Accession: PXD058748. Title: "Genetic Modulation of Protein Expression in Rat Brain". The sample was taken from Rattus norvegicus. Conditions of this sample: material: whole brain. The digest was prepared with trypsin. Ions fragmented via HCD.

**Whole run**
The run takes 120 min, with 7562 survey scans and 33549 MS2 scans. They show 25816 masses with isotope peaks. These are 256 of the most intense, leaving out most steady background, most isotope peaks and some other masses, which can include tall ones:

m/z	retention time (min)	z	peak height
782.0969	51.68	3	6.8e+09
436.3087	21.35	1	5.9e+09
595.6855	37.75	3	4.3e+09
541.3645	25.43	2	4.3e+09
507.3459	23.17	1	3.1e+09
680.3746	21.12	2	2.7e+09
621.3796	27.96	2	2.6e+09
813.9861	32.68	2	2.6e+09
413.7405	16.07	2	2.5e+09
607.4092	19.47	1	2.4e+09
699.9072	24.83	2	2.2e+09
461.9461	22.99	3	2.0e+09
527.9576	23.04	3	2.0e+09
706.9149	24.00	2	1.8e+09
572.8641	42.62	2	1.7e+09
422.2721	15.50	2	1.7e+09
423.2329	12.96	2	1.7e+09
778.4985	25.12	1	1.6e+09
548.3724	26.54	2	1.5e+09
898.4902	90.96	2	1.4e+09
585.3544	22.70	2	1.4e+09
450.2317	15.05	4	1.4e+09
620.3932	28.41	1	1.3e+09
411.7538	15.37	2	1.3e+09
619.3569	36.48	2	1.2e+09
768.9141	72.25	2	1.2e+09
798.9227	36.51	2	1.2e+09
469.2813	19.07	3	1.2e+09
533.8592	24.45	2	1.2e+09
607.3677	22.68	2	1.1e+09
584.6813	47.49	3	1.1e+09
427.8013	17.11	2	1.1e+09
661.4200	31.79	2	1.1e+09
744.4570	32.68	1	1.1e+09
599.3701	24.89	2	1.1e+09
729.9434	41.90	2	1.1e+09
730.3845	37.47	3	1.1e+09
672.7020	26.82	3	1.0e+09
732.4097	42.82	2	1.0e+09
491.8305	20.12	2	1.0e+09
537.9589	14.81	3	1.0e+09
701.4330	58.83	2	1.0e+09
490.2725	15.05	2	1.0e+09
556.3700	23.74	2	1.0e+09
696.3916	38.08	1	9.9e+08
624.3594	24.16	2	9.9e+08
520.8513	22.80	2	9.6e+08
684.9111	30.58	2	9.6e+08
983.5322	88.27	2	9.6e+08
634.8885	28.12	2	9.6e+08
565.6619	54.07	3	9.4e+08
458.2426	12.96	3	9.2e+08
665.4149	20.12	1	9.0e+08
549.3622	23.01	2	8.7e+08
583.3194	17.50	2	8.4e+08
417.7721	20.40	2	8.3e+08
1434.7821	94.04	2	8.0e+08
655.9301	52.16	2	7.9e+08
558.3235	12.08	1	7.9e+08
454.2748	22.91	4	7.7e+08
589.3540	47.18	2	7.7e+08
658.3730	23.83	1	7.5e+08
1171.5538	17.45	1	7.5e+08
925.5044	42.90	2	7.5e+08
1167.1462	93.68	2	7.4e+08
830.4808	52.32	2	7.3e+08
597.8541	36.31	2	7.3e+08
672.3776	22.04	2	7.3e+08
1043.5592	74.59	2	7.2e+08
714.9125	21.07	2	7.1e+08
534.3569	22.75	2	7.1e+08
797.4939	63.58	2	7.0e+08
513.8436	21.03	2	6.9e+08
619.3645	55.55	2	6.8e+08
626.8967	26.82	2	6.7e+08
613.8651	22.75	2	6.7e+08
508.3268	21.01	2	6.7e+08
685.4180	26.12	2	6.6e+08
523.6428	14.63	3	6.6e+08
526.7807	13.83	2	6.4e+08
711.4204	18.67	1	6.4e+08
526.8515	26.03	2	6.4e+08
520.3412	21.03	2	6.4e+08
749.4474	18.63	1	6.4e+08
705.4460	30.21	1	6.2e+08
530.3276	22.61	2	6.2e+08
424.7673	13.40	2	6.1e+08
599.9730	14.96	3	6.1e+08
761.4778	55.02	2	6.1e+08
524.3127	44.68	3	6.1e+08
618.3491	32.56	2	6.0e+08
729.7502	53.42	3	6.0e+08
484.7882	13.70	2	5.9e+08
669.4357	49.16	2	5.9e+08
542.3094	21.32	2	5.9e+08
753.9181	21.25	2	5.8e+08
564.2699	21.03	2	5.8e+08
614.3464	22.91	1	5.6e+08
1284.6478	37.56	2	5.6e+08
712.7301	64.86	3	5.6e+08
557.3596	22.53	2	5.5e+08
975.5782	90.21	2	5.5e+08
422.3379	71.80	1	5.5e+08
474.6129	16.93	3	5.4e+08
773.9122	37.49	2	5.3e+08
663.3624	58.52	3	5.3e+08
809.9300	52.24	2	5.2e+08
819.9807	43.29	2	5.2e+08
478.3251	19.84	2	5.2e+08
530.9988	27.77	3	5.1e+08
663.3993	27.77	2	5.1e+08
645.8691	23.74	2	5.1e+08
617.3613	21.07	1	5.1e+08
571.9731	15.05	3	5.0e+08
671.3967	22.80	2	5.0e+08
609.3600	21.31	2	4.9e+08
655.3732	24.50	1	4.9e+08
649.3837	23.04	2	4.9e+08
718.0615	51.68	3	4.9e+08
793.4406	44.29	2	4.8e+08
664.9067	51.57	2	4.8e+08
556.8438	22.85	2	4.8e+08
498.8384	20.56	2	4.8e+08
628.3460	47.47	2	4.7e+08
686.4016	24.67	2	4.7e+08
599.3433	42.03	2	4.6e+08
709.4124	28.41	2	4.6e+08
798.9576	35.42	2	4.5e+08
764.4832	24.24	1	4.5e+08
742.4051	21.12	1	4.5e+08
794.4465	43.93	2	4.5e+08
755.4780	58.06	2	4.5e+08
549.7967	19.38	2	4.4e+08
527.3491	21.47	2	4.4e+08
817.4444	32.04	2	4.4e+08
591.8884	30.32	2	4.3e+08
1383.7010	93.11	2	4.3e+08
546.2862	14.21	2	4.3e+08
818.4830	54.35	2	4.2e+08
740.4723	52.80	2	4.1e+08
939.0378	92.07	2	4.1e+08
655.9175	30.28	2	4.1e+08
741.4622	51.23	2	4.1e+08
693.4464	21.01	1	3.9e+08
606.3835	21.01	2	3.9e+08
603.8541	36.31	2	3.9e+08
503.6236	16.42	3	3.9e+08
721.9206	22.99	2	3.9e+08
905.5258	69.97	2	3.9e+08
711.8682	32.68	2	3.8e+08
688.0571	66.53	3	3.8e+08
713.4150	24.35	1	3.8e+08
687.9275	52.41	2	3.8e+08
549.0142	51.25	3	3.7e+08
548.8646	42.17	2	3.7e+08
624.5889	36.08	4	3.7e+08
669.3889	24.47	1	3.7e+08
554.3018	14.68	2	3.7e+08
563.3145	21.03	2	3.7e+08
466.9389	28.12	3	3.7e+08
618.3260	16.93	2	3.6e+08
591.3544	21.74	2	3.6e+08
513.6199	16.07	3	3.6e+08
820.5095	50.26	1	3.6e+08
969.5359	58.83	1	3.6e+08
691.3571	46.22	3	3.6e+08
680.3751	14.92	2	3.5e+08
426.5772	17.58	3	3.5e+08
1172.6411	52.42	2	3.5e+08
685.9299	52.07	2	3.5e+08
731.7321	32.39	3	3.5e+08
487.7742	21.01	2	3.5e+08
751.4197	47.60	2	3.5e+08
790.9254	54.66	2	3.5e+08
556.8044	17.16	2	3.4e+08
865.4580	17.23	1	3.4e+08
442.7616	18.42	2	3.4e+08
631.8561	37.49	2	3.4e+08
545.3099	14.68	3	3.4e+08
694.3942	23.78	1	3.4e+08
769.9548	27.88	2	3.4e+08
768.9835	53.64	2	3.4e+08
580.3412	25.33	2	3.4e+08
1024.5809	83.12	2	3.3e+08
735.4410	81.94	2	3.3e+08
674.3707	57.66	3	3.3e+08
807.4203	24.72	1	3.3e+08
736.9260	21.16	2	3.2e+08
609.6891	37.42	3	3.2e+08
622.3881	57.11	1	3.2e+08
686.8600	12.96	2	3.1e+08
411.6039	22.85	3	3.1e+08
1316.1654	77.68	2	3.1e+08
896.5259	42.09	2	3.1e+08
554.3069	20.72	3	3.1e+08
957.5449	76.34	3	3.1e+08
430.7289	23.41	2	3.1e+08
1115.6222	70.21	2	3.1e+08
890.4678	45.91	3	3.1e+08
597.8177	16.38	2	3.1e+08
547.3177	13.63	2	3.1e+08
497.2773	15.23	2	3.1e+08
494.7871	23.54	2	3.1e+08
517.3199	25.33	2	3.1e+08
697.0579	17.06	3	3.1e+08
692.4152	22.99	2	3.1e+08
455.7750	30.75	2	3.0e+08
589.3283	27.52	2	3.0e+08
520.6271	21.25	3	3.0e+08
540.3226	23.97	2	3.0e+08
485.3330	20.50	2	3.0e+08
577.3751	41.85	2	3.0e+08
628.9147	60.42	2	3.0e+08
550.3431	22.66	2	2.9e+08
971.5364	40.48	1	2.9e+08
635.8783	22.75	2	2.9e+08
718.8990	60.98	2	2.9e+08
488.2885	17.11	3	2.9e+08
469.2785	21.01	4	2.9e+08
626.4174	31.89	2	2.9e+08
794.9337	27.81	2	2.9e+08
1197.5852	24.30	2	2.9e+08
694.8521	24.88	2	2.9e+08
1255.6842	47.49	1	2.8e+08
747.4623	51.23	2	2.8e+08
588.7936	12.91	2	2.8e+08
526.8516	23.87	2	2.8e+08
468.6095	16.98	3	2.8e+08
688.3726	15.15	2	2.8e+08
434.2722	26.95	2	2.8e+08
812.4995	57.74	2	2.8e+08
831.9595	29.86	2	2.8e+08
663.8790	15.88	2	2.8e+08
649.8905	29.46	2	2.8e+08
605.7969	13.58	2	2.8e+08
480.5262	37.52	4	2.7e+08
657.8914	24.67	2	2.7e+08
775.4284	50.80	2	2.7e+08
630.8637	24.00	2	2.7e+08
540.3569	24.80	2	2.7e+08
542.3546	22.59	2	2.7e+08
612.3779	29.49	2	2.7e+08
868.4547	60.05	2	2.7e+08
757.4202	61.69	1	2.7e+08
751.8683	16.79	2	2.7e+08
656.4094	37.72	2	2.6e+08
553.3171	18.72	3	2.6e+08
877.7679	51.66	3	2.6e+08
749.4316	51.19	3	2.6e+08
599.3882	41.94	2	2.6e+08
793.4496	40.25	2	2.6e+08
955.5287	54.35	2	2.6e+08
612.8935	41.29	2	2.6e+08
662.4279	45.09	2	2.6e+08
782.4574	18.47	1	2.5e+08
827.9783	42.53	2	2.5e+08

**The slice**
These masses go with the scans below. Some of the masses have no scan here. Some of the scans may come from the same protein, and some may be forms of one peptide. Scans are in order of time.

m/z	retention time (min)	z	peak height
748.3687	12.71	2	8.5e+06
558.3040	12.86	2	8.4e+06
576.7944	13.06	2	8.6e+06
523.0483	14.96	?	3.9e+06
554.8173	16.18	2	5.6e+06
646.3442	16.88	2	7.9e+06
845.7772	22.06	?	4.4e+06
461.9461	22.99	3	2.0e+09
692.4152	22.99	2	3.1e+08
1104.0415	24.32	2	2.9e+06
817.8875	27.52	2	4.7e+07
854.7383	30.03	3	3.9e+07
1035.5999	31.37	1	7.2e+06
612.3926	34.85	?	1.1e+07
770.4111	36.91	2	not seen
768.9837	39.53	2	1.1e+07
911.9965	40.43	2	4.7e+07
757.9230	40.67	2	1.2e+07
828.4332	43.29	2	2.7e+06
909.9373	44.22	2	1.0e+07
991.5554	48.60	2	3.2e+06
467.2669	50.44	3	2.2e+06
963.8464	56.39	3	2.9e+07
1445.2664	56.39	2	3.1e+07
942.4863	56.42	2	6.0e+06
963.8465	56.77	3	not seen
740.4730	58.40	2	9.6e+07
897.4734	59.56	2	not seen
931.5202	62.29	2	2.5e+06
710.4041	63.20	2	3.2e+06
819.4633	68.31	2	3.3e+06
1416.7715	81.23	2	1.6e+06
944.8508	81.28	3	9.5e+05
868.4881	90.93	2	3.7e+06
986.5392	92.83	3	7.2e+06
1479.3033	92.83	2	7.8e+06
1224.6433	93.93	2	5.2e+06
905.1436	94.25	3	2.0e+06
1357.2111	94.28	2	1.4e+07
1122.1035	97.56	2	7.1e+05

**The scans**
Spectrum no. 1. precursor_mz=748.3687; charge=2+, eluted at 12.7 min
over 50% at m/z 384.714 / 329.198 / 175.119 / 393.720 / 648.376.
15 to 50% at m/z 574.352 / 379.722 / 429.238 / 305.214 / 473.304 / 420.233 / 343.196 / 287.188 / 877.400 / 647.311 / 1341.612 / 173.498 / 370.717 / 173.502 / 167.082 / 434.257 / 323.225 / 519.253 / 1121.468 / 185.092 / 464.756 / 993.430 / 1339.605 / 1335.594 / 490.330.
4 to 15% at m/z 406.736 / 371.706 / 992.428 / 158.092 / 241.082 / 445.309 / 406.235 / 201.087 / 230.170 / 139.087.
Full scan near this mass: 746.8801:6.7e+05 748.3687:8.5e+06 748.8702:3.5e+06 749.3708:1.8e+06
Top hit: [TMTpro]-EVNGESGESQR (low)
Protein: Apoptosis, caspase activation inhibitor (Predicted), isoform CRA_a (Aven, A6HP55), if the peptide is right
Peak assignments: y1 (175.12), y4 (519.25), b1 (434.26), y1-NH3 (158.09), cleaved tag (305.21)

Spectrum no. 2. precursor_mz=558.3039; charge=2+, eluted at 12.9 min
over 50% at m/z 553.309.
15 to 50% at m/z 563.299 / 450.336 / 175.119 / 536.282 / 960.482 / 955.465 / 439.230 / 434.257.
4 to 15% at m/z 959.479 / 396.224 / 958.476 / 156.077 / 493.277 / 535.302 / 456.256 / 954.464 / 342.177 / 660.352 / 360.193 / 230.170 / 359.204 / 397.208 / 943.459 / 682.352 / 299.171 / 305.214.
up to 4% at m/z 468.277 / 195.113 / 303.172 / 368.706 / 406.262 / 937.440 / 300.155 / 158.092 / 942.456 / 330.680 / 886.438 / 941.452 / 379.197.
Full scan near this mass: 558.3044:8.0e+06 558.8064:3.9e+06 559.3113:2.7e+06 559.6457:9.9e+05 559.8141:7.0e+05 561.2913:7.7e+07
Top hit: [TMTpro]-EEPPPSR (high)
Protein: Serine/threonine-protein kinase WNK1 (Wnk1, Q9JIH7)
Peak assignments: y1 (175.12), y3 (359.20), y4 (456.26), y5 (553.31), y6 (682.35), b1 (434.26), b2 (563.30), b3 (660.35), y1-NH3 (158.09), y3-NH3 (342.18), y4-NH3 (439.23), y5-NH3 (536.28), a1 (406.26), a2 (535.30), int PP (195.11), int PPPS (379.20), cleaved tag (305.21)

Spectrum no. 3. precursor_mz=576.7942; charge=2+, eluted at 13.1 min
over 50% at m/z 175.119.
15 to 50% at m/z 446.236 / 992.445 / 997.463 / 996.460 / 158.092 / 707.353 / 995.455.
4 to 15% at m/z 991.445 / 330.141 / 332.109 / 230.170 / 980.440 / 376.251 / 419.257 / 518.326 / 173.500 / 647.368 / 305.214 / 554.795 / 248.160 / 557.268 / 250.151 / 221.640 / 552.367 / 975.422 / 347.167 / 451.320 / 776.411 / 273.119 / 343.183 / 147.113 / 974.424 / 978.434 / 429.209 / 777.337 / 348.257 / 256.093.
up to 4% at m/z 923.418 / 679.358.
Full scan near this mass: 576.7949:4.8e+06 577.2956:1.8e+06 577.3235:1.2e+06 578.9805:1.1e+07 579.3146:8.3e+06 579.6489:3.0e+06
Top hit: [TMTpro]-ASDEVGDR (high)
Protein: Taxilin alpha (Txlna, B2GV14)
Peak assignments: y1 (175.12), y3 (347.17), y4 (446.24), y7 (777.34), b1 (376.25), b4 (707.35), y1-NH3 (158.09), y2-NH3 (273.12), y3-NH3 (330.14), y4-NH3 (429.21), y5-H2O (557.27), a1 (348.26), a4 (679.36), int SDE (332.11), cleaved tag (305.21)

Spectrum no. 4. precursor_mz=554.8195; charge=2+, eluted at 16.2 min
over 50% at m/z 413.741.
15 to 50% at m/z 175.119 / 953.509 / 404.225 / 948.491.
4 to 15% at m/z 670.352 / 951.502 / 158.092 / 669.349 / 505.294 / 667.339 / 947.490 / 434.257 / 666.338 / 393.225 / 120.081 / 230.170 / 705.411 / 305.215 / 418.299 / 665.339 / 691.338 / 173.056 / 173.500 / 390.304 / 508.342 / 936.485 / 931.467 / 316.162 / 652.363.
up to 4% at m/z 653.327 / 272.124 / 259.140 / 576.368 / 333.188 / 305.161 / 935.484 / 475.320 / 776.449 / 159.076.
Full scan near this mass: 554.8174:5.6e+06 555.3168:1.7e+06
Top hit: [TMTpro]-IGTEAGTR (high)
Protein: Armadillo repeat-containing X-linked protein 3 (Armcx3, Q5XID7)
Peak assignments: y1 (175.12), y3 (333.19), y4 (404.23), y7 (691.34), b1 (418.30), b2 (475.32), b3 (576.37), b4 (705.41), b5 (776.45), y1-NH3 (158.09), y2-NH3 (259.14), y3-NH3 (316.16), a1 (390.30), cleaved tag (305.22)

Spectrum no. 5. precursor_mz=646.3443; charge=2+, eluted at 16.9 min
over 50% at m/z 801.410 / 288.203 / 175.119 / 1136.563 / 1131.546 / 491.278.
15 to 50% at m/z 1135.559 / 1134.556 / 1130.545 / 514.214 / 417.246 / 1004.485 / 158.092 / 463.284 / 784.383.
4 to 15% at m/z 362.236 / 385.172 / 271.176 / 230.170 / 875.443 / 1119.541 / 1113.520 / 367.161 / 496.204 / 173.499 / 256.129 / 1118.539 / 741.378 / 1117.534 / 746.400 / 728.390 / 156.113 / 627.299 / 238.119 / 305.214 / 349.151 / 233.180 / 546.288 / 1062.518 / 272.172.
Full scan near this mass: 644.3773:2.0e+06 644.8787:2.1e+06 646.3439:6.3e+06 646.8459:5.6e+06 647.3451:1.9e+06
Top hit: [TMTpro]-GEPGTEEIR (high)
Protein: Taxilin alpha (Txlna, B2GV14)
Peak assignments: y1 (175.12), y2 (288.20), y3 (417.25), y4 (546.29), y7 (801.41), b1 (362.24), b2 (491.28), b5 (746.40), b6 (875.44), b7 (1004.49), y1-NH3 (158.09), y2-NH3 (271.18), y7-NH3 (784.38), b5-H2O (728.39), a2 (463.28), int PGT-H2O (238.12), int PGT (256.13), int EPGT (385.17), int PGTEE (514.21), int PGTEEI (627.30), cleaved tag (305.21)

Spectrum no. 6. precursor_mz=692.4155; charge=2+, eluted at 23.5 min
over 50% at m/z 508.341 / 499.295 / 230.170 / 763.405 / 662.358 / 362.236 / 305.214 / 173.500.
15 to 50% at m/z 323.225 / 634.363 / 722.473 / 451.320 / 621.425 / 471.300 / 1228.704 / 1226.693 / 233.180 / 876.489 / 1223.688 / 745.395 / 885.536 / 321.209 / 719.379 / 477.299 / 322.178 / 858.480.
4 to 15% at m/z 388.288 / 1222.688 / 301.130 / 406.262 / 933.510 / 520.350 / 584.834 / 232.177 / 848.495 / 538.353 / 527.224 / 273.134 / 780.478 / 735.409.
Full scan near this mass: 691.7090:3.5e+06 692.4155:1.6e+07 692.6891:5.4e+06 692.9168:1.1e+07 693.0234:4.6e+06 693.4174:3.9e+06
Top hit: [TMTpro]-GHYTIGK[TMTpro] (high)
Protein: Tubulin alpha-1A chain (Tuba1a, P68370) (or a close relative)
Peak assignments: y1 (451.32), y2 (508.34), y3 (621.43), y4 (722.47), y5 (885.54), b1 (362.24), b2 (499.30), b3 (662.36), b4 (763.41), b5 (876.49), b6 (933.51), b4-H2O (745.40), b5-H2O (858.48), a2 (471.30), a3 (634.36), a4 (735.41), a5 (848.50), int HY-CO (273.13), int HY (301.13), cleaved tag (305.21)

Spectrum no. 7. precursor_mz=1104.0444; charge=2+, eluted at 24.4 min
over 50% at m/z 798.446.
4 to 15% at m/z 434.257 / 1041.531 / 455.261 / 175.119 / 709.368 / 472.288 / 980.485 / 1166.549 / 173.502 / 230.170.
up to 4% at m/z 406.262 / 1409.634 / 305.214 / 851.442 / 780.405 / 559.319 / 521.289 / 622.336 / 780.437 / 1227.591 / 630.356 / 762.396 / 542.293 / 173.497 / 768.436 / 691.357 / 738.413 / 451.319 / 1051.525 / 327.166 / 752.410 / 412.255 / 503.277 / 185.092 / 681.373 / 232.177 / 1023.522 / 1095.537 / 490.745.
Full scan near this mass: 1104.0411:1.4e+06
Top hit: [TMTpro]-ESTSAAEADQDPAASPSLR (high)
Protein: Transmembrane protein 117 (Tmem117, F1LWX9)
Peak assignments: y1 (175.12), y4 (472.29), y5 (559.32), y6 (630.36), y8 (798.45), y10 (1041.53), y12 (1227.59), b1 (434.26), b2 (521.29), b3 (622.34), b4 (709.37), b5 (780.41), b6 (851.44), b7 (980.49), b8 (1051.53), b9 (1166.55), b11 (1409.63), y4-NH3 (455.26), y5-NH3 (542.29), y8-H2O (780.44), y10-H2O (1023.52), b2-H2O (503.28), b4-H2O (691.36), b5-H2O (762.40), a1 (406.26), a4 (681.37), a5 (752.41), p-NH3++ (1095.54), int SP (185.09), int PAAS (327.17), cleaved tag (305.21)

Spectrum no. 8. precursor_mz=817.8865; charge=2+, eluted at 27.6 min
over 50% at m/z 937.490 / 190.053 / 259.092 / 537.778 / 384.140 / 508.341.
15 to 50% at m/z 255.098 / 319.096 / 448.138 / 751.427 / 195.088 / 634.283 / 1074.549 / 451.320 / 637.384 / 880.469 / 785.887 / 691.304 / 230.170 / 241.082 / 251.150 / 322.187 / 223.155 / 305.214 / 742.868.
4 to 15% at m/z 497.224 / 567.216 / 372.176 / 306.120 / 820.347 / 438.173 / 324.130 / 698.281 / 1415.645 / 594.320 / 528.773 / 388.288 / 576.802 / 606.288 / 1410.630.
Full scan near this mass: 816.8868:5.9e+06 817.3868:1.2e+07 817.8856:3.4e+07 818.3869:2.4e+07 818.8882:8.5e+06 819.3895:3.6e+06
Top hit: [Acetyl]-M[Oxidation]EELHGENEGK[TMTpro] (high)
Protein: Transcription elongation factor A like 3 (Tceal6, M0RBL8)
Peak assignments: y1 (451.32), y2 (508.34), y3 (637.38), y4 (751.43), y5 (880.47), y6 (937.49), y7 (1074.55), y7++ (537.78), y8++ (594.32), b1 (190.05), b2 (319.10), b3 (448.14), b5 (698.28), y7-H2O++ (528.77), b2-CH4SO (255.10), b3-CH4SO (384.14), b4-CH4SO (497.22), b5-CH4SO (634.28), b6-CH4SO (691.30), b7-CH4SO (820.35), p-CH4SO++ (785.89), int HG (195.09), int LH-CO (223.16), int EE-H2O (241.08), int LH (251.15), int EE (259.09), int HGE-H2O (306.12), int HGE (324.13), int EEL (372.18), int HGEN (438.17), cleaved tag (305.21)

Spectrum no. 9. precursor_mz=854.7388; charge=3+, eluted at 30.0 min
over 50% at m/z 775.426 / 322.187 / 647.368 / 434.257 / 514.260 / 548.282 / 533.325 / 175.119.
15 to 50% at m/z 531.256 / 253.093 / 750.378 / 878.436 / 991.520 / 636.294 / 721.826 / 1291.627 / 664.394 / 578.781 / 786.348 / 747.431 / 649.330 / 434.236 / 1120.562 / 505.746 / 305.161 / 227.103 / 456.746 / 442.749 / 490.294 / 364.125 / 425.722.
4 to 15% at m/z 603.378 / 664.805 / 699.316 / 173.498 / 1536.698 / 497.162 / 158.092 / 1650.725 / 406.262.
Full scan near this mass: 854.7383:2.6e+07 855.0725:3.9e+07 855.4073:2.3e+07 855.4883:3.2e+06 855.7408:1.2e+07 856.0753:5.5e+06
Top hit: [TMTpro]-EVNQHDEDGNELQTTPEFR (high)
Protein: Protein CUSTOS (Custos, Q5I034)
Peak assignments: y1 (175.12), y2 (322.19), y4 (548.28), y5 (649.33), y6 (750.38), y7 (878.44), y8 (991.52), y9 (1120.56), y11 (1291.63), y14 (1650.73), b1 (434.26), b2 (533.33), b3 (647.37), b4 (775.43), b5++ (456.75), b6++ (514.26), b7++ (578.78), b8++ (636.29), b9++ (664.81), b10++ (721.83), b11++ (786.35), y1-NH3 (158.09), y2-NH3 (305.16), y4-NH3 (531.26), b6-NH3++ (505.75), a1 (406.26), a4 (747.43), int PE (227.10), int HD (253.09), int HDED (497.16)

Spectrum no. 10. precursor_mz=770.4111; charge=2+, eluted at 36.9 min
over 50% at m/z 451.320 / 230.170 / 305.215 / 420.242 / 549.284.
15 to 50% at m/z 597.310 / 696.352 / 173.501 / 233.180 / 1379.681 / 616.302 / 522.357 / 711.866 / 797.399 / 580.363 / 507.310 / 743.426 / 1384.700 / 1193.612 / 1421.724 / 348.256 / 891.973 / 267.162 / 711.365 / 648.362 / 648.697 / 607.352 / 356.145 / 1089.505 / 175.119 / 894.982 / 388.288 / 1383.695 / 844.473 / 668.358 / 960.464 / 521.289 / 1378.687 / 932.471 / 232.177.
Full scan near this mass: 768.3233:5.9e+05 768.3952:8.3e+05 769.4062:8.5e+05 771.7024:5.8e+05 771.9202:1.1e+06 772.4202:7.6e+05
Top hit: [TMTpro]-DEFTYEK[TMTpro] (high)
Protein: E3 ubiquitin-protein ligase RNF13 (Rnf13, Q66HG0)
Peak assignments: y1 (451.32), y2 (580.36), y3 (743.43), y4 (844.47), b1 (420.24), b2 (549.28), b3 (696.35), b4 (797.40), b5 (960.46), b6 (1089.51), a2 (521.29), a3 (668.36), a5 (932.47), cleaved tag (305.22)

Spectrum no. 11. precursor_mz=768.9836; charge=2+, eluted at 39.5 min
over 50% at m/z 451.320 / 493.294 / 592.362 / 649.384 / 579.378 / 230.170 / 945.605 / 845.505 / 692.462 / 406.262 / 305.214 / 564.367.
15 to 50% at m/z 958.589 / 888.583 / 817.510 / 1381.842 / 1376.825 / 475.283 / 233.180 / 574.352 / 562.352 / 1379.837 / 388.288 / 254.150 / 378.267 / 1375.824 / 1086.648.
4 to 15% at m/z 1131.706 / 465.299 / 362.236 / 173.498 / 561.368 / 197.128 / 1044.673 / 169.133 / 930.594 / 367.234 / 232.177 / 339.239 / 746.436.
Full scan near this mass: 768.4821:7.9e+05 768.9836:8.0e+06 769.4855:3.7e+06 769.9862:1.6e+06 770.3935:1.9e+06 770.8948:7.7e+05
Top hit: [TMTpro]-TSVGPVIQK[TMTpro] (high)
Protein: NADPH-dependent 3-demethoxyubiquinone 3-hydroxylase, mitochondrial (Coq7, Q63619)
Peak assignments: y1 (451.32), y2 (579.38), y3 (692.46), y5 (888.58), y6 (945.61), y7 (1044.67), y8 (1131.71), b1 (406.26), b2 (493.29), b3 (592.36), b4 (649.38), b5 (746.44), b6 (845.51), b7 (958.59), b8 (1086.65), y2-H2O (561.37), y2-NH3 (562.35), b2-H2O (475.28), b3-H2O (574.35), a1 (378.27), a2 (465.30), a3 (564.37), a6 (817.51), a7 (930.59), int PV-CO (169.13), int PV (197.13), int VGP (254.15), int GPVI (367.23), cleaved tag (305.21)

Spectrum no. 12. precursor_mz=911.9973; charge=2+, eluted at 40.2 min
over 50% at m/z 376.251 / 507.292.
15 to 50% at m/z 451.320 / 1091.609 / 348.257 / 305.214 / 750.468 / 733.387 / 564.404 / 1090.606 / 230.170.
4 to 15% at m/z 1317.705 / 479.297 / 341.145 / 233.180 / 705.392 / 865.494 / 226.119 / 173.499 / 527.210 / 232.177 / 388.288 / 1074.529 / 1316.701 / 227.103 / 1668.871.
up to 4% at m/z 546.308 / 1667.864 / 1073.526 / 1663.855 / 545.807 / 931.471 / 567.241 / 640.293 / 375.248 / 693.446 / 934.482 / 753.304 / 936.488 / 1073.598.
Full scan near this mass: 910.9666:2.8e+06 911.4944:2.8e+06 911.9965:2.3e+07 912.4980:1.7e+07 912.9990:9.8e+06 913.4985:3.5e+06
Top hit: [TMTpro]-AMPEPQDGELK[TMTpro] (high)
Protein: Vesicle amine transport 1-like (Vat1l, M0R3N4)
Peak assignments: y1 (451.32), y2 (564.40), y3 (693.45), y4 (750.47), y5 (865.49), y7 (1090.61), y7++ (545.81), y9 (1316.70), b1 (376.25), b2 (507.29), b4 (733.39), b7 (1073.53), a1 (348.26), a2 (479.30), a4 (705.39), int PQ (226.12), int PE (227.10), int PQD (341.15), int PQDGE (527.21), int PEPQD (567.24), int PQDGEL (640.29), cleaved tag (305.21), y7++ isotope (546.31), y7 isotope (1091.61)

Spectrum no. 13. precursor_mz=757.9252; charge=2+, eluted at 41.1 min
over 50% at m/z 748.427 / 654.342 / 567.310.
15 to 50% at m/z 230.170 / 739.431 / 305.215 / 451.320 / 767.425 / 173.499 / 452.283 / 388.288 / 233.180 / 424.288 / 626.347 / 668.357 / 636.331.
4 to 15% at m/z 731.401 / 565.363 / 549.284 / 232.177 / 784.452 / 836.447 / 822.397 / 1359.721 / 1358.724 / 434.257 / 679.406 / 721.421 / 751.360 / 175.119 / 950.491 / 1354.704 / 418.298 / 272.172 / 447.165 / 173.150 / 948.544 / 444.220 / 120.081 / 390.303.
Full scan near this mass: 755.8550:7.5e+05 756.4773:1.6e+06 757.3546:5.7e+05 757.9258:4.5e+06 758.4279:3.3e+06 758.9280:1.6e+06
Top hit: [TMTpro]-EDMAALEK[TMTpro] (fairly high)
Protein: Tubulin alpha-1A chain (Tuba1a, P68370) (or a close relative)
Peak assignments: y1 (451.32), b1 (434.26), b2 (549.28), b4 (751.36), b5 (822.40), y6-H2O (948.54), cleaved tag (305.22)

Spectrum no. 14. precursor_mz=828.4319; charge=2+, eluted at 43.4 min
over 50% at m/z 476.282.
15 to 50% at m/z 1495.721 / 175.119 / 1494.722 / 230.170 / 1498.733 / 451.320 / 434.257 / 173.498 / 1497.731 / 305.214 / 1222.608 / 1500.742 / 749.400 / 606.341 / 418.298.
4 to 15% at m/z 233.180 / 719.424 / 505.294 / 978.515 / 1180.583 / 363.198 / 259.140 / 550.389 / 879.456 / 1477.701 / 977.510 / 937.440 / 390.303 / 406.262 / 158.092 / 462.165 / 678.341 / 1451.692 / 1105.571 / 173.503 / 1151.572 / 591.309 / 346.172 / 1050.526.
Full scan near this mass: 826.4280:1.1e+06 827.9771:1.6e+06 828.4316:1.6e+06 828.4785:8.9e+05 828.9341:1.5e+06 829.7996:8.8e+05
Top hit: [TMTpro]-EATLC[Carbamidomethyl]VSDLSTR (high)
Protein: 5-hydroxytryptamine receptor 2A (Htr2a, P14842)
Peak assignments: y1 (175.12), y3 (363.20), y4 (476.28), y5 (591.31), y6 (678.34), y8 (937.44), y9 (1050.53), y10 (1151.57), y11 (1222.61), b1 (434.26), b2 (505.29), b3 (606.34), b4 (719.42), b5 (879.46), b6 (978.52), b8 (1180.58), y1-NH3 (158.09), y2-NH3 (259.14), y3-NH3 (346.17), a1 (406.26), int C[Carbamidomethyl]VSD (462.17), cleaved tag (305.21)

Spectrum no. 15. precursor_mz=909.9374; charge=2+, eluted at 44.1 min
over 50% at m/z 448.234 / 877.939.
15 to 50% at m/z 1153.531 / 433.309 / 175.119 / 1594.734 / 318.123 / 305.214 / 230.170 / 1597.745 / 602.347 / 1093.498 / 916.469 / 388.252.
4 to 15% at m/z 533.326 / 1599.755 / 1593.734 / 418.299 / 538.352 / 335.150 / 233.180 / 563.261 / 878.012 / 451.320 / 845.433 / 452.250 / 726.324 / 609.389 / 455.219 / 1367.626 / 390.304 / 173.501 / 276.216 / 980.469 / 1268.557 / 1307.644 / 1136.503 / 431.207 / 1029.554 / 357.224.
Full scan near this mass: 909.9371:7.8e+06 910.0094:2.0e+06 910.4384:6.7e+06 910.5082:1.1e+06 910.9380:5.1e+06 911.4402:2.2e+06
Top hit: [TMTpro]-M[Oxidation]VDNEAIYDIC[Carbamidomethyl]R (high)
Protein: Tubulin alpha-1A chain (Tuba1a, P68370) (or a close relative)
Peak assignments: y1 (175.12), y2 (335.15), y3 (448.23), y4 (563.26), y5 (726.32), y9 (1153.53), y10 (1268.56), y11 (1367.63), b1 (452.25), b6 (980.47), y2-NH3 (318.12), y3-NH3 (431.21), y9-NH3 (1136.50), b3-CH4SO (602.35), b5-CH4SO (845.43), b6-CH4SO (916.47), b7-CH4SO (1029.55), b9-CH4SO (1307.64), p-CH4SO++ (877.94), cleaved tag (305.21)

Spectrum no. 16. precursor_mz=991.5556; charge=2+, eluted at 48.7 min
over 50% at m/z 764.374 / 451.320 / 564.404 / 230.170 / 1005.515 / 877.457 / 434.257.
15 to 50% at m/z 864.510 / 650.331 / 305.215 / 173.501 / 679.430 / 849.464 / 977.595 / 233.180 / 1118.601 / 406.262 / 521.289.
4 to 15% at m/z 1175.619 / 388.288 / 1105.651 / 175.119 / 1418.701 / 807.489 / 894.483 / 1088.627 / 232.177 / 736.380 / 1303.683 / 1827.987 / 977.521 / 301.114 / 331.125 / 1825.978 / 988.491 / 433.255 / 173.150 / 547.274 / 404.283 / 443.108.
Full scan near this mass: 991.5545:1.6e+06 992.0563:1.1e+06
Top hit: [TMTpro]-ESENIQLGQDLK[TMTpro] (high)
Protein: MAM domain-containing glycosylphosphatidylinositol anchor protein 1 (Mdga1, P85171)
Peak assignments: y1 (451.32), y2 (564.40), y3 (679.43), y4 (807.49), y5 (864.51), y6 (977.60), y7 (1105.65), b1 (434.26), b2 (521.29), b3 (650.33), b4 (764.37), b5 (877.46), b6 (1005.52), b7 (1118.60), b8 (1175.62), b9 (1303.68), b10 (1418.70), y7-NH3 (1088.63), b6-NH3 (988.49), a1 (406.26), a4 (736.38), a5 (849.46), a6 (977.52), int GQD (301.11), int SEN (331.13), cleaved tag (305.22)

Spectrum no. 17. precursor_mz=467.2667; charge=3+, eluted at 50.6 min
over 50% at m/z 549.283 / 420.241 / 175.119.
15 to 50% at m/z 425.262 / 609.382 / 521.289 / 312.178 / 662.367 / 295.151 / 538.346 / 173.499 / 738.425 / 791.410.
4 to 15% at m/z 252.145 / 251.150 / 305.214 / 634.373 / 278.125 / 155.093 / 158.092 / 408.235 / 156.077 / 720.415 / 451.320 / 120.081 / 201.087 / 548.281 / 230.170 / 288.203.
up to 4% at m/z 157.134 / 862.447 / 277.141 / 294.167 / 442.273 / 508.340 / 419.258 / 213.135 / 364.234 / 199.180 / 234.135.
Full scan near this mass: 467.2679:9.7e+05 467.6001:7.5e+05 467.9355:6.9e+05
Top hit: [TMTpro]-DEIEALIHR (high)
Protein: Unconventional myosin-X (Myo10, D3ZJP6)
Peak assignments: y1 (175.12), y2 (312.18), y3 (425.26), y3++ (213.14), y4 (538.35), y5 (609.38), y6 (738.43), b1 (420.24), b2 (549.28), b3 (662.37), b4 (791.41), b5 (862.45), y1-NH3 (158.09), y2-H2O (294.17), y2-NH3 (295.15), y3-NH3 (408.24), y6-H2O (720.42), a2 (521.29), a3 (634.37), int EA (201.09), int IH (251.15), int LIH (364.23), cleaved tag (305.21)

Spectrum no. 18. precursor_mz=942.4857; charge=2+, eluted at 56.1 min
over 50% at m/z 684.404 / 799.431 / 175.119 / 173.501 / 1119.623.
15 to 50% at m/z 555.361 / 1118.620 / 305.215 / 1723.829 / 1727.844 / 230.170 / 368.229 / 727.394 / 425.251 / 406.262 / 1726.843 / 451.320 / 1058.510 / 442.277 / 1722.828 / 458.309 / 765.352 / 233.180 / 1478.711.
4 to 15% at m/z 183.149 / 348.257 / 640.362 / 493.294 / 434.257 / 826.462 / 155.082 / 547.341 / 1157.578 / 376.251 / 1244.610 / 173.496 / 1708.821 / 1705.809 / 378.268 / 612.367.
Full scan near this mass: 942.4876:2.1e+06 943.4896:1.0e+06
Top hit: [TMTpro]-TSFSVGSDDELGPIR (high)
Protein: Rho GTPase-activating protein 35 (Arhgap35, P81128)
Peak assignments: y1 (175.12), y4 (442.28), y5 (555.36), y6 (684.40), y7 (799.43), y10 (1058.51), y11 (1157.58), y12 (1244.61), y14 (1478.71), b1 (406.26), b2 (493.29), b3 (640.36), b4 (727.39), b5 (826.46), y3-NH3 (368.23), y4-NH3 (425.25), a1 (378.27), a3 (612.37), int GP (155.08), cleaved tag (305.22)

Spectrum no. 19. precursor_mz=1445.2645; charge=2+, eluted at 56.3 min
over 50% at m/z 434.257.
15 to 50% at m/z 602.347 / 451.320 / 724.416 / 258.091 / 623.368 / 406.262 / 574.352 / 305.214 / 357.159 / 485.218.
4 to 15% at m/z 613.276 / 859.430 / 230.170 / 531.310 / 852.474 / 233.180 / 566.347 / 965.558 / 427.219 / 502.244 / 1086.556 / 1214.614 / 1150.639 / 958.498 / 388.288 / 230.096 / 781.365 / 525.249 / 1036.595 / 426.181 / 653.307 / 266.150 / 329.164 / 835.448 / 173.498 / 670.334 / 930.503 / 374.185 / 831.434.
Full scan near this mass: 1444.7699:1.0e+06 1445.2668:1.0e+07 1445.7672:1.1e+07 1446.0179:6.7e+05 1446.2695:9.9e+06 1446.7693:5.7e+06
Top hit: [TMTpro]-EPAPC[Carbamidomethyl]VQQPTVEVNALQTGDK[TMTpro] (high)
Protein: Isoform 2 of Breast carcinoma-amplified sequence 1 homolog (Bcas1, Q3ZB98-2) (or a close relative)
Peak assignments: y1 (451.32), y2 (566.35), y3 (623.37), y4 (724.42), y5 (852.47), y6 (965.56), y7 (1036.60), y8 (1150.64), b1 (434.26), b2 (531.31), b3 (602.35), b5 (859.43), b6 (958.50), b7 (1086.56), b8 (1214.61), y5-NH3 (835.45), a1 (406.26), a3 (574.35), a5 (831.43), a6 (930.50), int PC[Carbamidomethyl]-CO (230.10), int PC[Carbamidomethyl] (258.09), int PAP (266.15), int PC[Carbamidomethyl]V (357.16), int PAPC[Carbamidomethyl] (426.18), int PTVE (427.22), int PC[Carbamidomethyl]VQ (485.22), int PAPC[Carbamidomethyl]V (525.25), int PC[Carbamidomethyl]VQQ (613.28), int PAPC[Carbamidomethyl]VQ (653.31), cleaved tag (305.21)

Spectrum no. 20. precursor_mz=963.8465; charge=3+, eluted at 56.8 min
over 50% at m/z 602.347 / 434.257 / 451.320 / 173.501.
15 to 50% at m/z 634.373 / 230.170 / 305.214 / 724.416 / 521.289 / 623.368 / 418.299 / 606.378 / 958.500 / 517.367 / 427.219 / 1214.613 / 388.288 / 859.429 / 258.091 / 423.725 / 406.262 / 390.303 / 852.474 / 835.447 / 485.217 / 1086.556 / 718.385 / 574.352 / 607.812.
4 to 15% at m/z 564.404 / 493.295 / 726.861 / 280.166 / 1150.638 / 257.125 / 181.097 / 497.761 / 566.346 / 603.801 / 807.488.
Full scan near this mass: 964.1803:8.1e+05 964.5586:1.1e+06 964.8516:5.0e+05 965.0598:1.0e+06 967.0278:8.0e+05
Same neutral mass as scan 19, in a different charge state and at about the same time. The peaks in common include scan 19's b7, b8, y1, y2, y3, y4, y5 and y8.
Top hit: [TMTpro]-EPAPC[Carbamidomethyl]VQQPTVEVNALQTGDK[TMTpro] (high)
Protein: Isoform 2 of Breast carcinoma-amplified sequence 1 homolog (Bcas1, Q3ZB98-2) (or a close relative)
Peak assignments: y1 (451.32), y2 (566.35), y3 (623.37), y4 (724.42), y5 (852.47), y8 (1150.64), b1 (434.26), b3 (602.35), b5 (859.43), b6 (958.50), b7 (1086.56), b8 (1214.61), y5-NH3 (835.45), a1 (406.26), a3 (574.35), int QQ (257.13), int PC[Carbamidomethyl] (258.09), int PTVE (427.22), int PC[Carbamidomethyl]VQ (485.22), cleaved tag (305.21)

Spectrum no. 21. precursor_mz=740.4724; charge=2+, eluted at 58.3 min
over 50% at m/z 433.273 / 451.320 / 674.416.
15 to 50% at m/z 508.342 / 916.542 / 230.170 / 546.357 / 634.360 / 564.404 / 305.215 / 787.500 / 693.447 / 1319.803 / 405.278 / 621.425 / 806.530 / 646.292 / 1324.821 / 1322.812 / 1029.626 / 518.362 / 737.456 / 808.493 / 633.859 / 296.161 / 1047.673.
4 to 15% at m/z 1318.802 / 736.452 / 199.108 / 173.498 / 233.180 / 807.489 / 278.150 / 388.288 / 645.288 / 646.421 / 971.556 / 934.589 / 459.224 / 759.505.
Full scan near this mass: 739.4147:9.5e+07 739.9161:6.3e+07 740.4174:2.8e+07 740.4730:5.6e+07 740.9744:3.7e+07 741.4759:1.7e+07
Top hit: [TMTpro]-QLQLELK[TMTpro] (high)
Protein: Coronin (Coro2b, F1LMV9)
Peak assignments: y1 (451.32), y2 (564.40), y3 (693.45), y4 (806.53), y5 (934.59), y6 (1047.67), b1 (433.27), b2 (546.36), b3 (674.42), b4 (787.50), b5 (916.54), b6 (1029.63), a1 (405.28), a2 (518.36), a3 (646.42), a4 (759.51), cleaved tag (305.22)

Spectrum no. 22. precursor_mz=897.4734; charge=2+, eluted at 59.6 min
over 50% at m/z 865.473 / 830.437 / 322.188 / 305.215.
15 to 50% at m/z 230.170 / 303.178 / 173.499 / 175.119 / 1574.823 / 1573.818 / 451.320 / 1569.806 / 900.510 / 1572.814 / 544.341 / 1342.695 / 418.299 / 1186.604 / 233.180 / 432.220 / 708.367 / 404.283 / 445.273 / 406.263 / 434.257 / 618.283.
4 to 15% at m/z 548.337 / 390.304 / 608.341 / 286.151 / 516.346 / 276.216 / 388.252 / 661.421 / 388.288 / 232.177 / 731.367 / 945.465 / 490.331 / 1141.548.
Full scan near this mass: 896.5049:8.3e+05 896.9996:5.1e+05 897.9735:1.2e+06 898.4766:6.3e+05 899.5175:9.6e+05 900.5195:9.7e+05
Top hit: [TMTpro]-M[Oxidation]GVIQDVLGEEQR (high)
Protein: Rho GTPase-activating protein 35 (Arhgap35, P81128)
Peak assignments: y1 (175.12), y2 (303.18), y3 (432.22), y5 (618.28), y6 (731.37), y7 (830.44), y8 (945.47), y10 (1186.60), y12 (1342.70), b3 (608.34), y2-NH3 (286.15), b2-CH4SO (445.27), b3-CH4SO (544.34), b6-CH4SO (900.51), p-CH4SO++ (865.47), cleaved tag (305.22)

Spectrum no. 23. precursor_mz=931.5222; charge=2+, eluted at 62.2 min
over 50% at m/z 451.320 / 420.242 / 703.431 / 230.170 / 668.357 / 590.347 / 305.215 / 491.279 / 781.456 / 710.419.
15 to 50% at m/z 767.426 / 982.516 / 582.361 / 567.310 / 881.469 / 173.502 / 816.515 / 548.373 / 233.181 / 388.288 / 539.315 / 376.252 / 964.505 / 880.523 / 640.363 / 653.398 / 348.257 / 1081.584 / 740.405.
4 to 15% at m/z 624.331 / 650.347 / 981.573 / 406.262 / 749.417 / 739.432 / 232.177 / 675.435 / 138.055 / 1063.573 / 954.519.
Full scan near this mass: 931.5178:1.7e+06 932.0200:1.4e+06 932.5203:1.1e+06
Top hit: [TMTpro]-DFTVNTVAGAMK[TMTpro] (high)
Protein: Rho GTPase-activating protein 35 (Arhgap35, P81128)
Peak assignments: y1 (451.32), y2 (582.36), y3 (653.40), y4 (710.42), y5 (781.46), y6 (880.52), y7 (981.57), b1 (420.24), b2 (567.31), b3 (668.36), b4 (767.43), b5 (881.47), b6 (982.52), b7 (1081.58), b3-H2O (650.35), b4-H2O (749.42), b6-H2O (964.51), b7-H2O (1063.57), a2 (539.32), a3 (640.36), a4 (739.43), a6 (954.52), cleaved tag (305.22)

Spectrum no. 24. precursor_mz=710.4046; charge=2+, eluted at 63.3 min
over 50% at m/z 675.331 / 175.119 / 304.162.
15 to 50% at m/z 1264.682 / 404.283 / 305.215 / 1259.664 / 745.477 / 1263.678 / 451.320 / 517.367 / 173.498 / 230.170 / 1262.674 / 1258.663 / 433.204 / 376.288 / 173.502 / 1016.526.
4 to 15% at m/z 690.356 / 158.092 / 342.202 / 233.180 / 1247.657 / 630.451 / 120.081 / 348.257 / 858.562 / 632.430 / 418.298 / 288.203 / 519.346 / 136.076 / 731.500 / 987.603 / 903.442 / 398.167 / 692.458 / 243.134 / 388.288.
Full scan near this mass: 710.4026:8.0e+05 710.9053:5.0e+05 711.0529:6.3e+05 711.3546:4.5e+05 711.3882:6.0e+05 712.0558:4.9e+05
Top hit: [TMTpro]-VILDLEEER (high)
Protein: CTTNBP2 N-terminal like (Cttnbp2nl, A0ABK0LXY2)
Peak assignments: y1 (175.12), y2 (304.16), y3 (433.20), y5 (675.33), y7 (903.44), y8 (1016.53), b1 (404.28), b2 (517.37), b3 (630.45), b4 (745.48), b5 (858.56), b6 (987.60), y1-NH3 (158.09), a1 (376.29), int LE (243.13), int ILD (342.20), cleaved tag (305.22)

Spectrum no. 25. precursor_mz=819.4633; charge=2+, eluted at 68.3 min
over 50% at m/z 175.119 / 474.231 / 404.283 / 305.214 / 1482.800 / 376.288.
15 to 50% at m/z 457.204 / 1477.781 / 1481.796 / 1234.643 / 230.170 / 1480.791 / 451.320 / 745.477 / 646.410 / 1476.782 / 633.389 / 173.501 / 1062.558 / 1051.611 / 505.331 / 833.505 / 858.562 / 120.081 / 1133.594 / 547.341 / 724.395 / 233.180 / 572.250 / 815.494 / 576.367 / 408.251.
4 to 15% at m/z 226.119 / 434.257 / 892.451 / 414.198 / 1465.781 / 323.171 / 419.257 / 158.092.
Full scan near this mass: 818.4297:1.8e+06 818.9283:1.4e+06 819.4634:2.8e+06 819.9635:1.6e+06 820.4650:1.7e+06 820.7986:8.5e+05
Top hit: [TMTpro]-VTAGISFAIPSDR (high)
Protein: Serine protease HTRA2, mitochondrial (Htra2, F7FLZ6)
Peak assignments: y1 (175.12), y4 (474.23), y8 (892.45), y10 (1062.56), y11 (1133.59), y12 (1234.64), b1 (404.28), b2 (505.33), b3 (576.37), b4 (633.39), b6 (833.51), b8 (1051.61), y1-NH3 (158.09), y4-NH3 (457.20), b6-H2O (815.49), a1 (376.29), imm(F) (120.08), cleaved tag (305.21)

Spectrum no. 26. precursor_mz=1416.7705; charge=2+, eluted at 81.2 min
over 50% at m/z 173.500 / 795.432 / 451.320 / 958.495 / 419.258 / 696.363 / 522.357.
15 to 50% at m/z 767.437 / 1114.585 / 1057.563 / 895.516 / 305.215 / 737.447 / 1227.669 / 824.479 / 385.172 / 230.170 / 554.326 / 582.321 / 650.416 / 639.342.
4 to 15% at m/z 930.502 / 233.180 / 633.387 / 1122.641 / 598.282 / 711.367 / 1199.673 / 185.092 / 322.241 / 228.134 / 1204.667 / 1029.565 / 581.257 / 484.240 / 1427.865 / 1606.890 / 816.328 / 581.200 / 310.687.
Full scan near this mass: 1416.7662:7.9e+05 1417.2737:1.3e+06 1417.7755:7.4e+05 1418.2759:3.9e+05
Top hit: [TMTpro]-NYGGVYVGLPSEAVNIASSQAK[TMTpro] (high)
Protein: Overexpressed in colon carcinoma 1 protein homolog (P0CD96)
Peak assignments: y1 (451.32), y2 (522.36), y3 (650.42), y4 (737.45), y5 (824.48), y6 (895.52), y8 (1122.64), b1 (419.26), b2 (582.32), b3 (639.34), b4 (696.36), b5 (795.43), b6 (958.50), b7 (1057.56), b8 (1114.59), b9 (1227.67), y3-NH3 (633.39), a2 (554.33), a5 (767.44), a6 (930.50), a7 (1029.57), a9 (1199.67), int PS (185.09), int NI (228.13), int PSEA (385.17), int PSEAV (484.24), int PSEAVN (598.28), cleaved tag (305.22)

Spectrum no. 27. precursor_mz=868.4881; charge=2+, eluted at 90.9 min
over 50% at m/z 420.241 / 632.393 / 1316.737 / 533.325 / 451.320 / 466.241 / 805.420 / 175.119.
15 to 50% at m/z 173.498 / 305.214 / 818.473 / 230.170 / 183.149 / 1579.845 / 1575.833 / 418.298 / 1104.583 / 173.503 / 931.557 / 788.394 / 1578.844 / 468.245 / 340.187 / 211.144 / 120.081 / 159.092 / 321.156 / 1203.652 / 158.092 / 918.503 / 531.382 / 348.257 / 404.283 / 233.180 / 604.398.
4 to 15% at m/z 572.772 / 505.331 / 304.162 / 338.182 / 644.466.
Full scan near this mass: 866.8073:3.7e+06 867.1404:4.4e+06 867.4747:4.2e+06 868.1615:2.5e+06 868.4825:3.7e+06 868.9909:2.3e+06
Top hit: [TMTpro]-DLVWLPIEQYR (high)
Protein: Autophagy related 2B (Atg2b, F1MAF8)
Peak assignments: y1 (175.12), y2 (338.18), y3 (466.24), y6 (805.42), y7 (918.50), y8 (1104.58), y9 (1203.65), y10 (1316.74), b1 (420.24), b2 (533.33), b3 (632.39), b4 (818.47), b5 (931.56), y1-NH3 (158.09), y2-NH3 (321.16), y6-NH3 (788.39), a2 (505.33), a3 (604.40), int LP-CO (183.15), int LP (211.14), int PIE (340.19), int PIEQ (468.25), imm(W) (159.09), cleaved tag (305.21)

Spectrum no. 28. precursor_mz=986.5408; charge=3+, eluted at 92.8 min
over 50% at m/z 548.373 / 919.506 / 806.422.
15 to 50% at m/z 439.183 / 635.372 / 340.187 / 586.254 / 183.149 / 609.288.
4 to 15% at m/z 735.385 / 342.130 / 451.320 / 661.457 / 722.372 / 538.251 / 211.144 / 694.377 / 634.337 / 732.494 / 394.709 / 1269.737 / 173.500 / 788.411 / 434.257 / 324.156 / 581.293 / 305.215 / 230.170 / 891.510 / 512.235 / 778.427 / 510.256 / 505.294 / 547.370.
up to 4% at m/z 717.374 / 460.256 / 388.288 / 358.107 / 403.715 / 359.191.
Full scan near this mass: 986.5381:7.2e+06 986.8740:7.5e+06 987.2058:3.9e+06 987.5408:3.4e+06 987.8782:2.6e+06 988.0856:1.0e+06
Top hit: [TMTpro]-EAETALPIEMDLAPPEDVALPK[TMTpro] (high)
Protein: Microtubule-associated protein 4 (Map4, Q5M7W5)
Peak assignments: y1 (451.32), y2 (548.37), y3 (661.46), y4 (732.49), y9 (1269.74), y9++ (635.37), b1 (434.26), b2 (505.29), b3 (634.34), b4 (735.39), b5 (806.42), b6 (919.51), b4-H2O (717.37), b5-H2O (788.41), a5 (778.43), a6 (891.51), int LP-CO (183.15), int LP (211.14), int PPE (324.16), int PIE (340.19), int PED (342.13), int PPED (439.18), int PEDVA (512.24), int PPEDV (538.25), int PIEMD (586.25), int PPEDVA (609.29), cleaved tag (305.22)

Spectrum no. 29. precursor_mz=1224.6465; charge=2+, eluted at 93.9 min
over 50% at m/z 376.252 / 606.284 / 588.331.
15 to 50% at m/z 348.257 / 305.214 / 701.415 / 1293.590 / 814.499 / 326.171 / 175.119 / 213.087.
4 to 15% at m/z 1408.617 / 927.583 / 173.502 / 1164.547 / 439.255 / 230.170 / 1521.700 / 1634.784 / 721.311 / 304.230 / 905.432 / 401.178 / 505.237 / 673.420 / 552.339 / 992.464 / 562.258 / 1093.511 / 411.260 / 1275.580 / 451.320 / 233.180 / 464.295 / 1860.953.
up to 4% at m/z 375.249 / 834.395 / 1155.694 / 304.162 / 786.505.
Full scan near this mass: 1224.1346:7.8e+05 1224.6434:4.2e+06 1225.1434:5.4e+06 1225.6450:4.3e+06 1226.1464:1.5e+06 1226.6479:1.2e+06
Top hit: [TMTpro]-APDIILLDEATSALDTSNER (high)
Protein: ATP-binding cassette sub-family B member 6 (Abcb6, O70595)
Peak assignments: y1 (175.12), y2 (304.16), y4 (505.24), y5 (606.28), y6 (721.31), y7 (834.40), y8 (905.43), y9 (992.46), y10 (1093.51), y11 (1164.55), y12 (1293.59), y13 (1408.62), y14 (1521.70), y15 (1634.78), y17 (1860.95), b1 (376.25), b3 (588.33), b4 (701.42), b5 (814.50), b6 (927.58), b8 (1155.69), y3-NH3 (401.18), y12-H2O (1275.58), a1 (348.26), a4 (673.42), a5 (786.51), int PD (213.09), int PDI (326.17), int PDII (439.26), int PDIIL (552.34), cleaved tag (305.21)

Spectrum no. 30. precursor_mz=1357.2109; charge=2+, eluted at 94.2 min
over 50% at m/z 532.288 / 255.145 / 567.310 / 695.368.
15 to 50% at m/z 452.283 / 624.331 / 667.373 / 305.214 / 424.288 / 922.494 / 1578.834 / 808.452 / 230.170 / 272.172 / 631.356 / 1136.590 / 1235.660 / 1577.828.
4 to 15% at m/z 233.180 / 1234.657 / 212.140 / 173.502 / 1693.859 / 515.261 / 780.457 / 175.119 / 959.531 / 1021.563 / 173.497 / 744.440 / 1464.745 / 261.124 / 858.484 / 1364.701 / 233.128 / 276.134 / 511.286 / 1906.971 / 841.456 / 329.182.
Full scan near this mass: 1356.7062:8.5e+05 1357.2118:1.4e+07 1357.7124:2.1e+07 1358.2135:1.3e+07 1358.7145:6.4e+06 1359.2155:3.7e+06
Top hit: [TMTpro]-FDGALNVDLTEFQTNLVPYPR (high)
Protein: Tubulin alpha-1A chain (Tuba1a, P68370) (or a close relative)
Peak assignments: y1 (175.12), y2 (272.17), y4 (532.29), y5 (631.36), y6 (744.44), y7 (858.48), y8 (959.53), y10 (1234.66), y12 (1464.75), y13 (1577.83), b1 (452.28), b2 (567.31), b3 (624.33), b4 (695.37), b5 (808.45), b6 (922.49), b7 (1021.56), b8 (1136.59), y2-NH3 (255.15), y4-NH3 (515.26), y7-NH3 (841.46), a1 (424.29), a4 (667.37), a5 (780.46), int PY-CO (233.13), int PY (261.12), int FQ (276.13), int TNL (329.18), cleaved tag (305.21), y10 isotope (1235.66), y13 isotope (1578.83)

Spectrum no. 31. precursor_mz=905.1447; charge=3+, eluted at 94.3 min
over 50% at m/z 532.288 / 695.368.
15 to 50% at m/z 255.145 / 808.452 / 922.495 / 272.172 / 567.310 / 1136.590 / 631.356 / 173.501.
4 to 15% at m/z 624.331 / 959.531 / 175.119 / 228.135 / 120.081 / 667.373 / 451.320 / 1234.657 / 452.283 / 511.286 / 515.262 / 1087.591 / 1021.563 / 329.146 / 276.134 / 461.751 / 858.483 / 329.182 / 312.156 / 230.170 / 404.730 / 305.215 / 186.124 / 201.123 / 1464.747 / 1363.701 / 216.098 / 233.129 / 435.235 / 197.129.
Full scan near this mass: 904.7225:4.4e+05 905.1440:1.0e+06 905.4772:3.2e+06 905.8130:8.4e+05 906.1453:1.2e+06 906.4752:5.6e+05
The same neutral mass as scan 30, in a different charge state and at about the same time. Shared peaks include that scan's y1, y2, y4, y5, y7, y8, y10 and y12.
Top hit: [TMTpro]-FDGALNVDLTEFQTNLVPYPR (high)
Protein: Tubulin alpha-1A chain (Tuba1a, P68370) (or a close relative)
Peak assignments: y1 (175.12), y2 (272.17), y3 (435.24), y4 (532.29), y5 (631.36), y7 (858.48), y8 (959.53), y9 (1087.59), y10 (1234.66), y11 (1363.70), y12 (1464.75), b1 (452.28), b2 (567.31), b3 (624.33), b4 (695.37), b5 (808.45), b6 (922.50), b7 (1021.56), b8 (1136.59), y2-NH3 (255.15), y4-NH3 (515.26), a4 (667.37), int VP (197.13), int TN (216.10), int LN (228.14), int FQ (276.13), int NVD (329.15), int TNL (329.18), imm(F) (120.08), cleaved tag (305.22)

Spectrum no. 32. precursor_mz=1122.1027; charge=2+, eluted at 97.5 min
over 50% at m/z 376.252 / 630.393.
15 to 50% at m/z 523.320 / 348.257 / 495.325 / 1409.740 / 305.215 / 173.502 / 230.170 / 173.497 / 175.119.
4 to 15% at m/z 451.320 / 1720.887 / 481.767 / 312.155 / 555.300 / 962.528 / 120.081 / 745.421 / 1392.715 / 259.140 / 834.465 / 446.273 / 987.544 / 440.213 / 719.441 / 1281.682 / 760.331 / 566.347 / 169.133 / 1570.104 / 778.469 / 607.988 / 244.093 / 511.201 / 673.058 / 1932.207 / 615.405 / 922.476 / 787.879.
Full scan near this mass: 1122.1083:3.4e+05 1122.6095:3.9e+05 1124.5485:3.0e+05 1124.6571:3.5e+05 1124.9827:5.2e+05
Top hit: [TMTpro]-AFPVDQFFLEDALAVTR (high)
Protein: RNA helicase (Dhx57, A0A0G2JZH9)
Peak assignments: y1 (175.12), y4 (446.27), y6 (630.39), y7 (745.42), y9 (987.54), y11 (1281.68), y12 (1409.74), y15 (1720.89), b1 (376.25), b2 (523.32), b4 (719.44), b5 (834.47), b6 (962.53), y2-NH3 (259.14), y12-NH3 (1392.72), a1 (348.26), a2 (495.33), int DQ (244.09), int PVD (312.16), int PVDQ (440.21), imm(F) (120.08), cleaved tag (305.22)

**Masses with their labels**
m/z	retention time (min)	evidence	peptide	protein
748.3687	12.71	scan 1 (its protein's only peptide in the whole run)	[TMTpro]-EVNGESGESQR (uncertain)	Aven, if the peptide is right (rests on one peptide)
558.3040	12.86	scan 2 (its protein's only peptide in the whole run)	[TMTpro]-EEPPPSR	Wnk1 (rests on one peptide)
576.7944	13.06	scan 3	[TMTpro]-ASDEVGDR	Txlna
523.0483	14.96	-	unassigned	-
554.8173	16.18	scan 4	[TMTpro]-IGTEAGTR	Armcx3
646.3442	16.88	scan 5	[TMTpro]-GEPGTEEIR	Txlna
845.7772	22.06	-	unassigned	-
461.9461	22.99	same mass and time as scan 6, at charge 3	[TMTpro]-GHYTIGK[TMTpro]	Tuba1a (or a close relative)
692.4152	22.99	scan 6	[TMTpro]-GHYTIGK[TMTpro]	Tuba1a (or a close relative)
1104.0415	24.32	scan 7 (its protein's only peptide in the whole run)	[TMTpro]-ESTSAAEADQDPAASPSLR	Tmem117 (rests on one peptide)
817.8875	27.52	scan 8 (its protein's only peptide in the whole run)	[Acetyl]-M[Oxidation]EELHGENEGK[TMTpro]	Tceal6 (rests on one peptide)
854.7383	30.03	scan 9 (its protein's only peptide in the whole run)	[TMTpro]-EVNQHDEDGNELQTTPEFR	Custos (rests on one peptide)
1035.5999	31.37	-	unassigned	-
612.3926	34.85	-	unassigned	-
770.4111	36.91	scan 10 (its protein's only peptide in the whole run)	[TMTpro]-DEFTYEK[TMTpro]	Rnf13 (rests on one peptide)
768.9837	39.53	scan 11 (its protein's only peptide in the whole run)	[TMTpro]-TSVGPVIQK[TMTpro]	Coq7 (rests on one peptide)
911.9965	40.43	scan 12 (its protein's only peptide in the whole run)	[TMTpro]-AMPEPQDGELK[TMTpro]	Vat1l (rests on one peptide)
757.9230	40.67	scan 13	[TMTpro]-EDMAALEK[TMTpro]	Tuba1a (or a close relative)
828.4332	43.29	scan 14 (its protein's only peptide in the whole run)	[TMTpro]-EATLC[Carbamidomethyl]VSDLSTR	Htr2a (rests on one peptide)
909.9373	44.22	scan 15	[TMTpro]-M[Oxidation]VDNEAIYDIC[Carbamidomethyl]R	Tuba1a (or a close relative)
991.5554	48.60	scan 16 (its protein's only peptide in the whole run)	[TMTpro]-ESENIQLGQDLK[TMTpro]	Mdga1 (rests on one peptide)
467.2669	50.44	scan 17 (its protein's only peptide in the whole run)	[TMTpro]-DEIEALIHR	Myo10 (rests on one peptide)
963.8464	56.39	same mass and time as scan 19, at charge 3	[TMTpro]-EPAPC[Carbamidomethyl]VQQPTVEVNALQTGDK[TMTpro]	Bcas1 (or a close relative)
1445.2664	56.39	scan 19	[TMTpro]-EPAPC[Carbamidomethyl]VQQPTVEVNALQTGDK[TMTpro]	Bcas1 (or a close relative)
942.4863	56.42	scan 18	[TMTpro]-TSFSVGSDDELGPIR	Arhgap35
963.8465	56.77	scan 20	[TMTpro]-EPAPC[Carbamidomethyl]VQQPTVEVNALQTGDK[TMTpro]	Bcas1 (or a close relative)
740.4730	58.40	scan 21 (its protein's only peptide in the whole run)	[TMTpro]-QLQLELK[TMTpro]	Coro2b (rests on one peptide)
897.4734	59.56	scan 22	[TMTpro]-M[Oxidation]GVIQDVLGEEQR	Arhgap35
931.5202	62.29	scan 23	[TMTpro]-DFTVNTVAGAMK[TMTpro]	Arhgap35
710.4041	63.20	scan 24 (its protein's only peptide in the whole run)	[TMTpro]-VILDLEEER	Cttnbp2nl (rests on one peptide)
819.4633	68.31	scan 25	[TMTpro]-VTAGISFAIPSDR	Htra2
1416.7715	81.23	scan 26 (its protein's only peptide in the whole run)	[TMTpro]-NYGGVYVGLPSEAVNIASSQAK[TMTpro]	Overexpressed in colon carcinoma 1 protein homolog (P0CD96) (rests on one peptide)
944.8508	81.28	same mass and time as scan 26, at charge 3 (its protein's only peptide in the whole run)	[TMTpro]-NYGGVYVGLPSEAVNIASSQAK[TMTpro]	Overexpressed in colon carcinoma 1 protein homolog (P0CD96) (rests on one peptide)
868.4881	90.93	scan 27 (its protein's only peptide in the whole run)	[TMTpro]-DLVWLPIEQYR	Atg2b (rests on one peptide)
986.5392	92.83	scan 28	[TMTpro]-EAETALPIEMDLAPPEDVALPK[TMTpro]	Map4
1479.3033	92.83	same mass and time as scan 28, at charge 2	[TMTpro]-EAETALPIEMDLAPPEDVALPK[TMTpro]	Map4
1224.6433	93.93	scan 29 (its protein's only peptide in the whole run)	[TMTpro]-APDIILLDEATSALDTSNER	Abcb6 (rests on one peptide)
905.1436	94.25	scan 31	[TMTpro]-FDGALNVDLTEFQTNLVPYPR	Tuba1a (or a close relative)
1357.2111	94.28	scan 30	[TMTpro]-FDGALNVDLTEFQTNLVPYPR	Tuba1a (or a close relative)
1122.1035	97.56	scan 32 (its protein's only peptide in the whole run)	[TMTpro]-AFPVDQFFLEDALAVTR	Dhx57 (rests on one peptide)

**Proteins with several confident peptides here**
- Scans 3 and 5: 2 peptides of Taxilin alpha (Txlna, B2GV14). These scans cover residues 138-154 of its 557 residues.
- Scans 6, 13, 15, 30 and 31: 4 peptides of Tubulin alpha-1A chain (Tuba1a, P68370). These scans cover residues 106-112, 203-214, 244-264 and 423-430 of its 451 residues. Each could also come from a close relative.
- Scans 18, 22 and 23: 3 peptides of Rho GTPase-activating protein 35 (Arhgap35, P81128). These scans cover residues 517-529, 1173-1187 and 1311-1322 of its 1499 residues.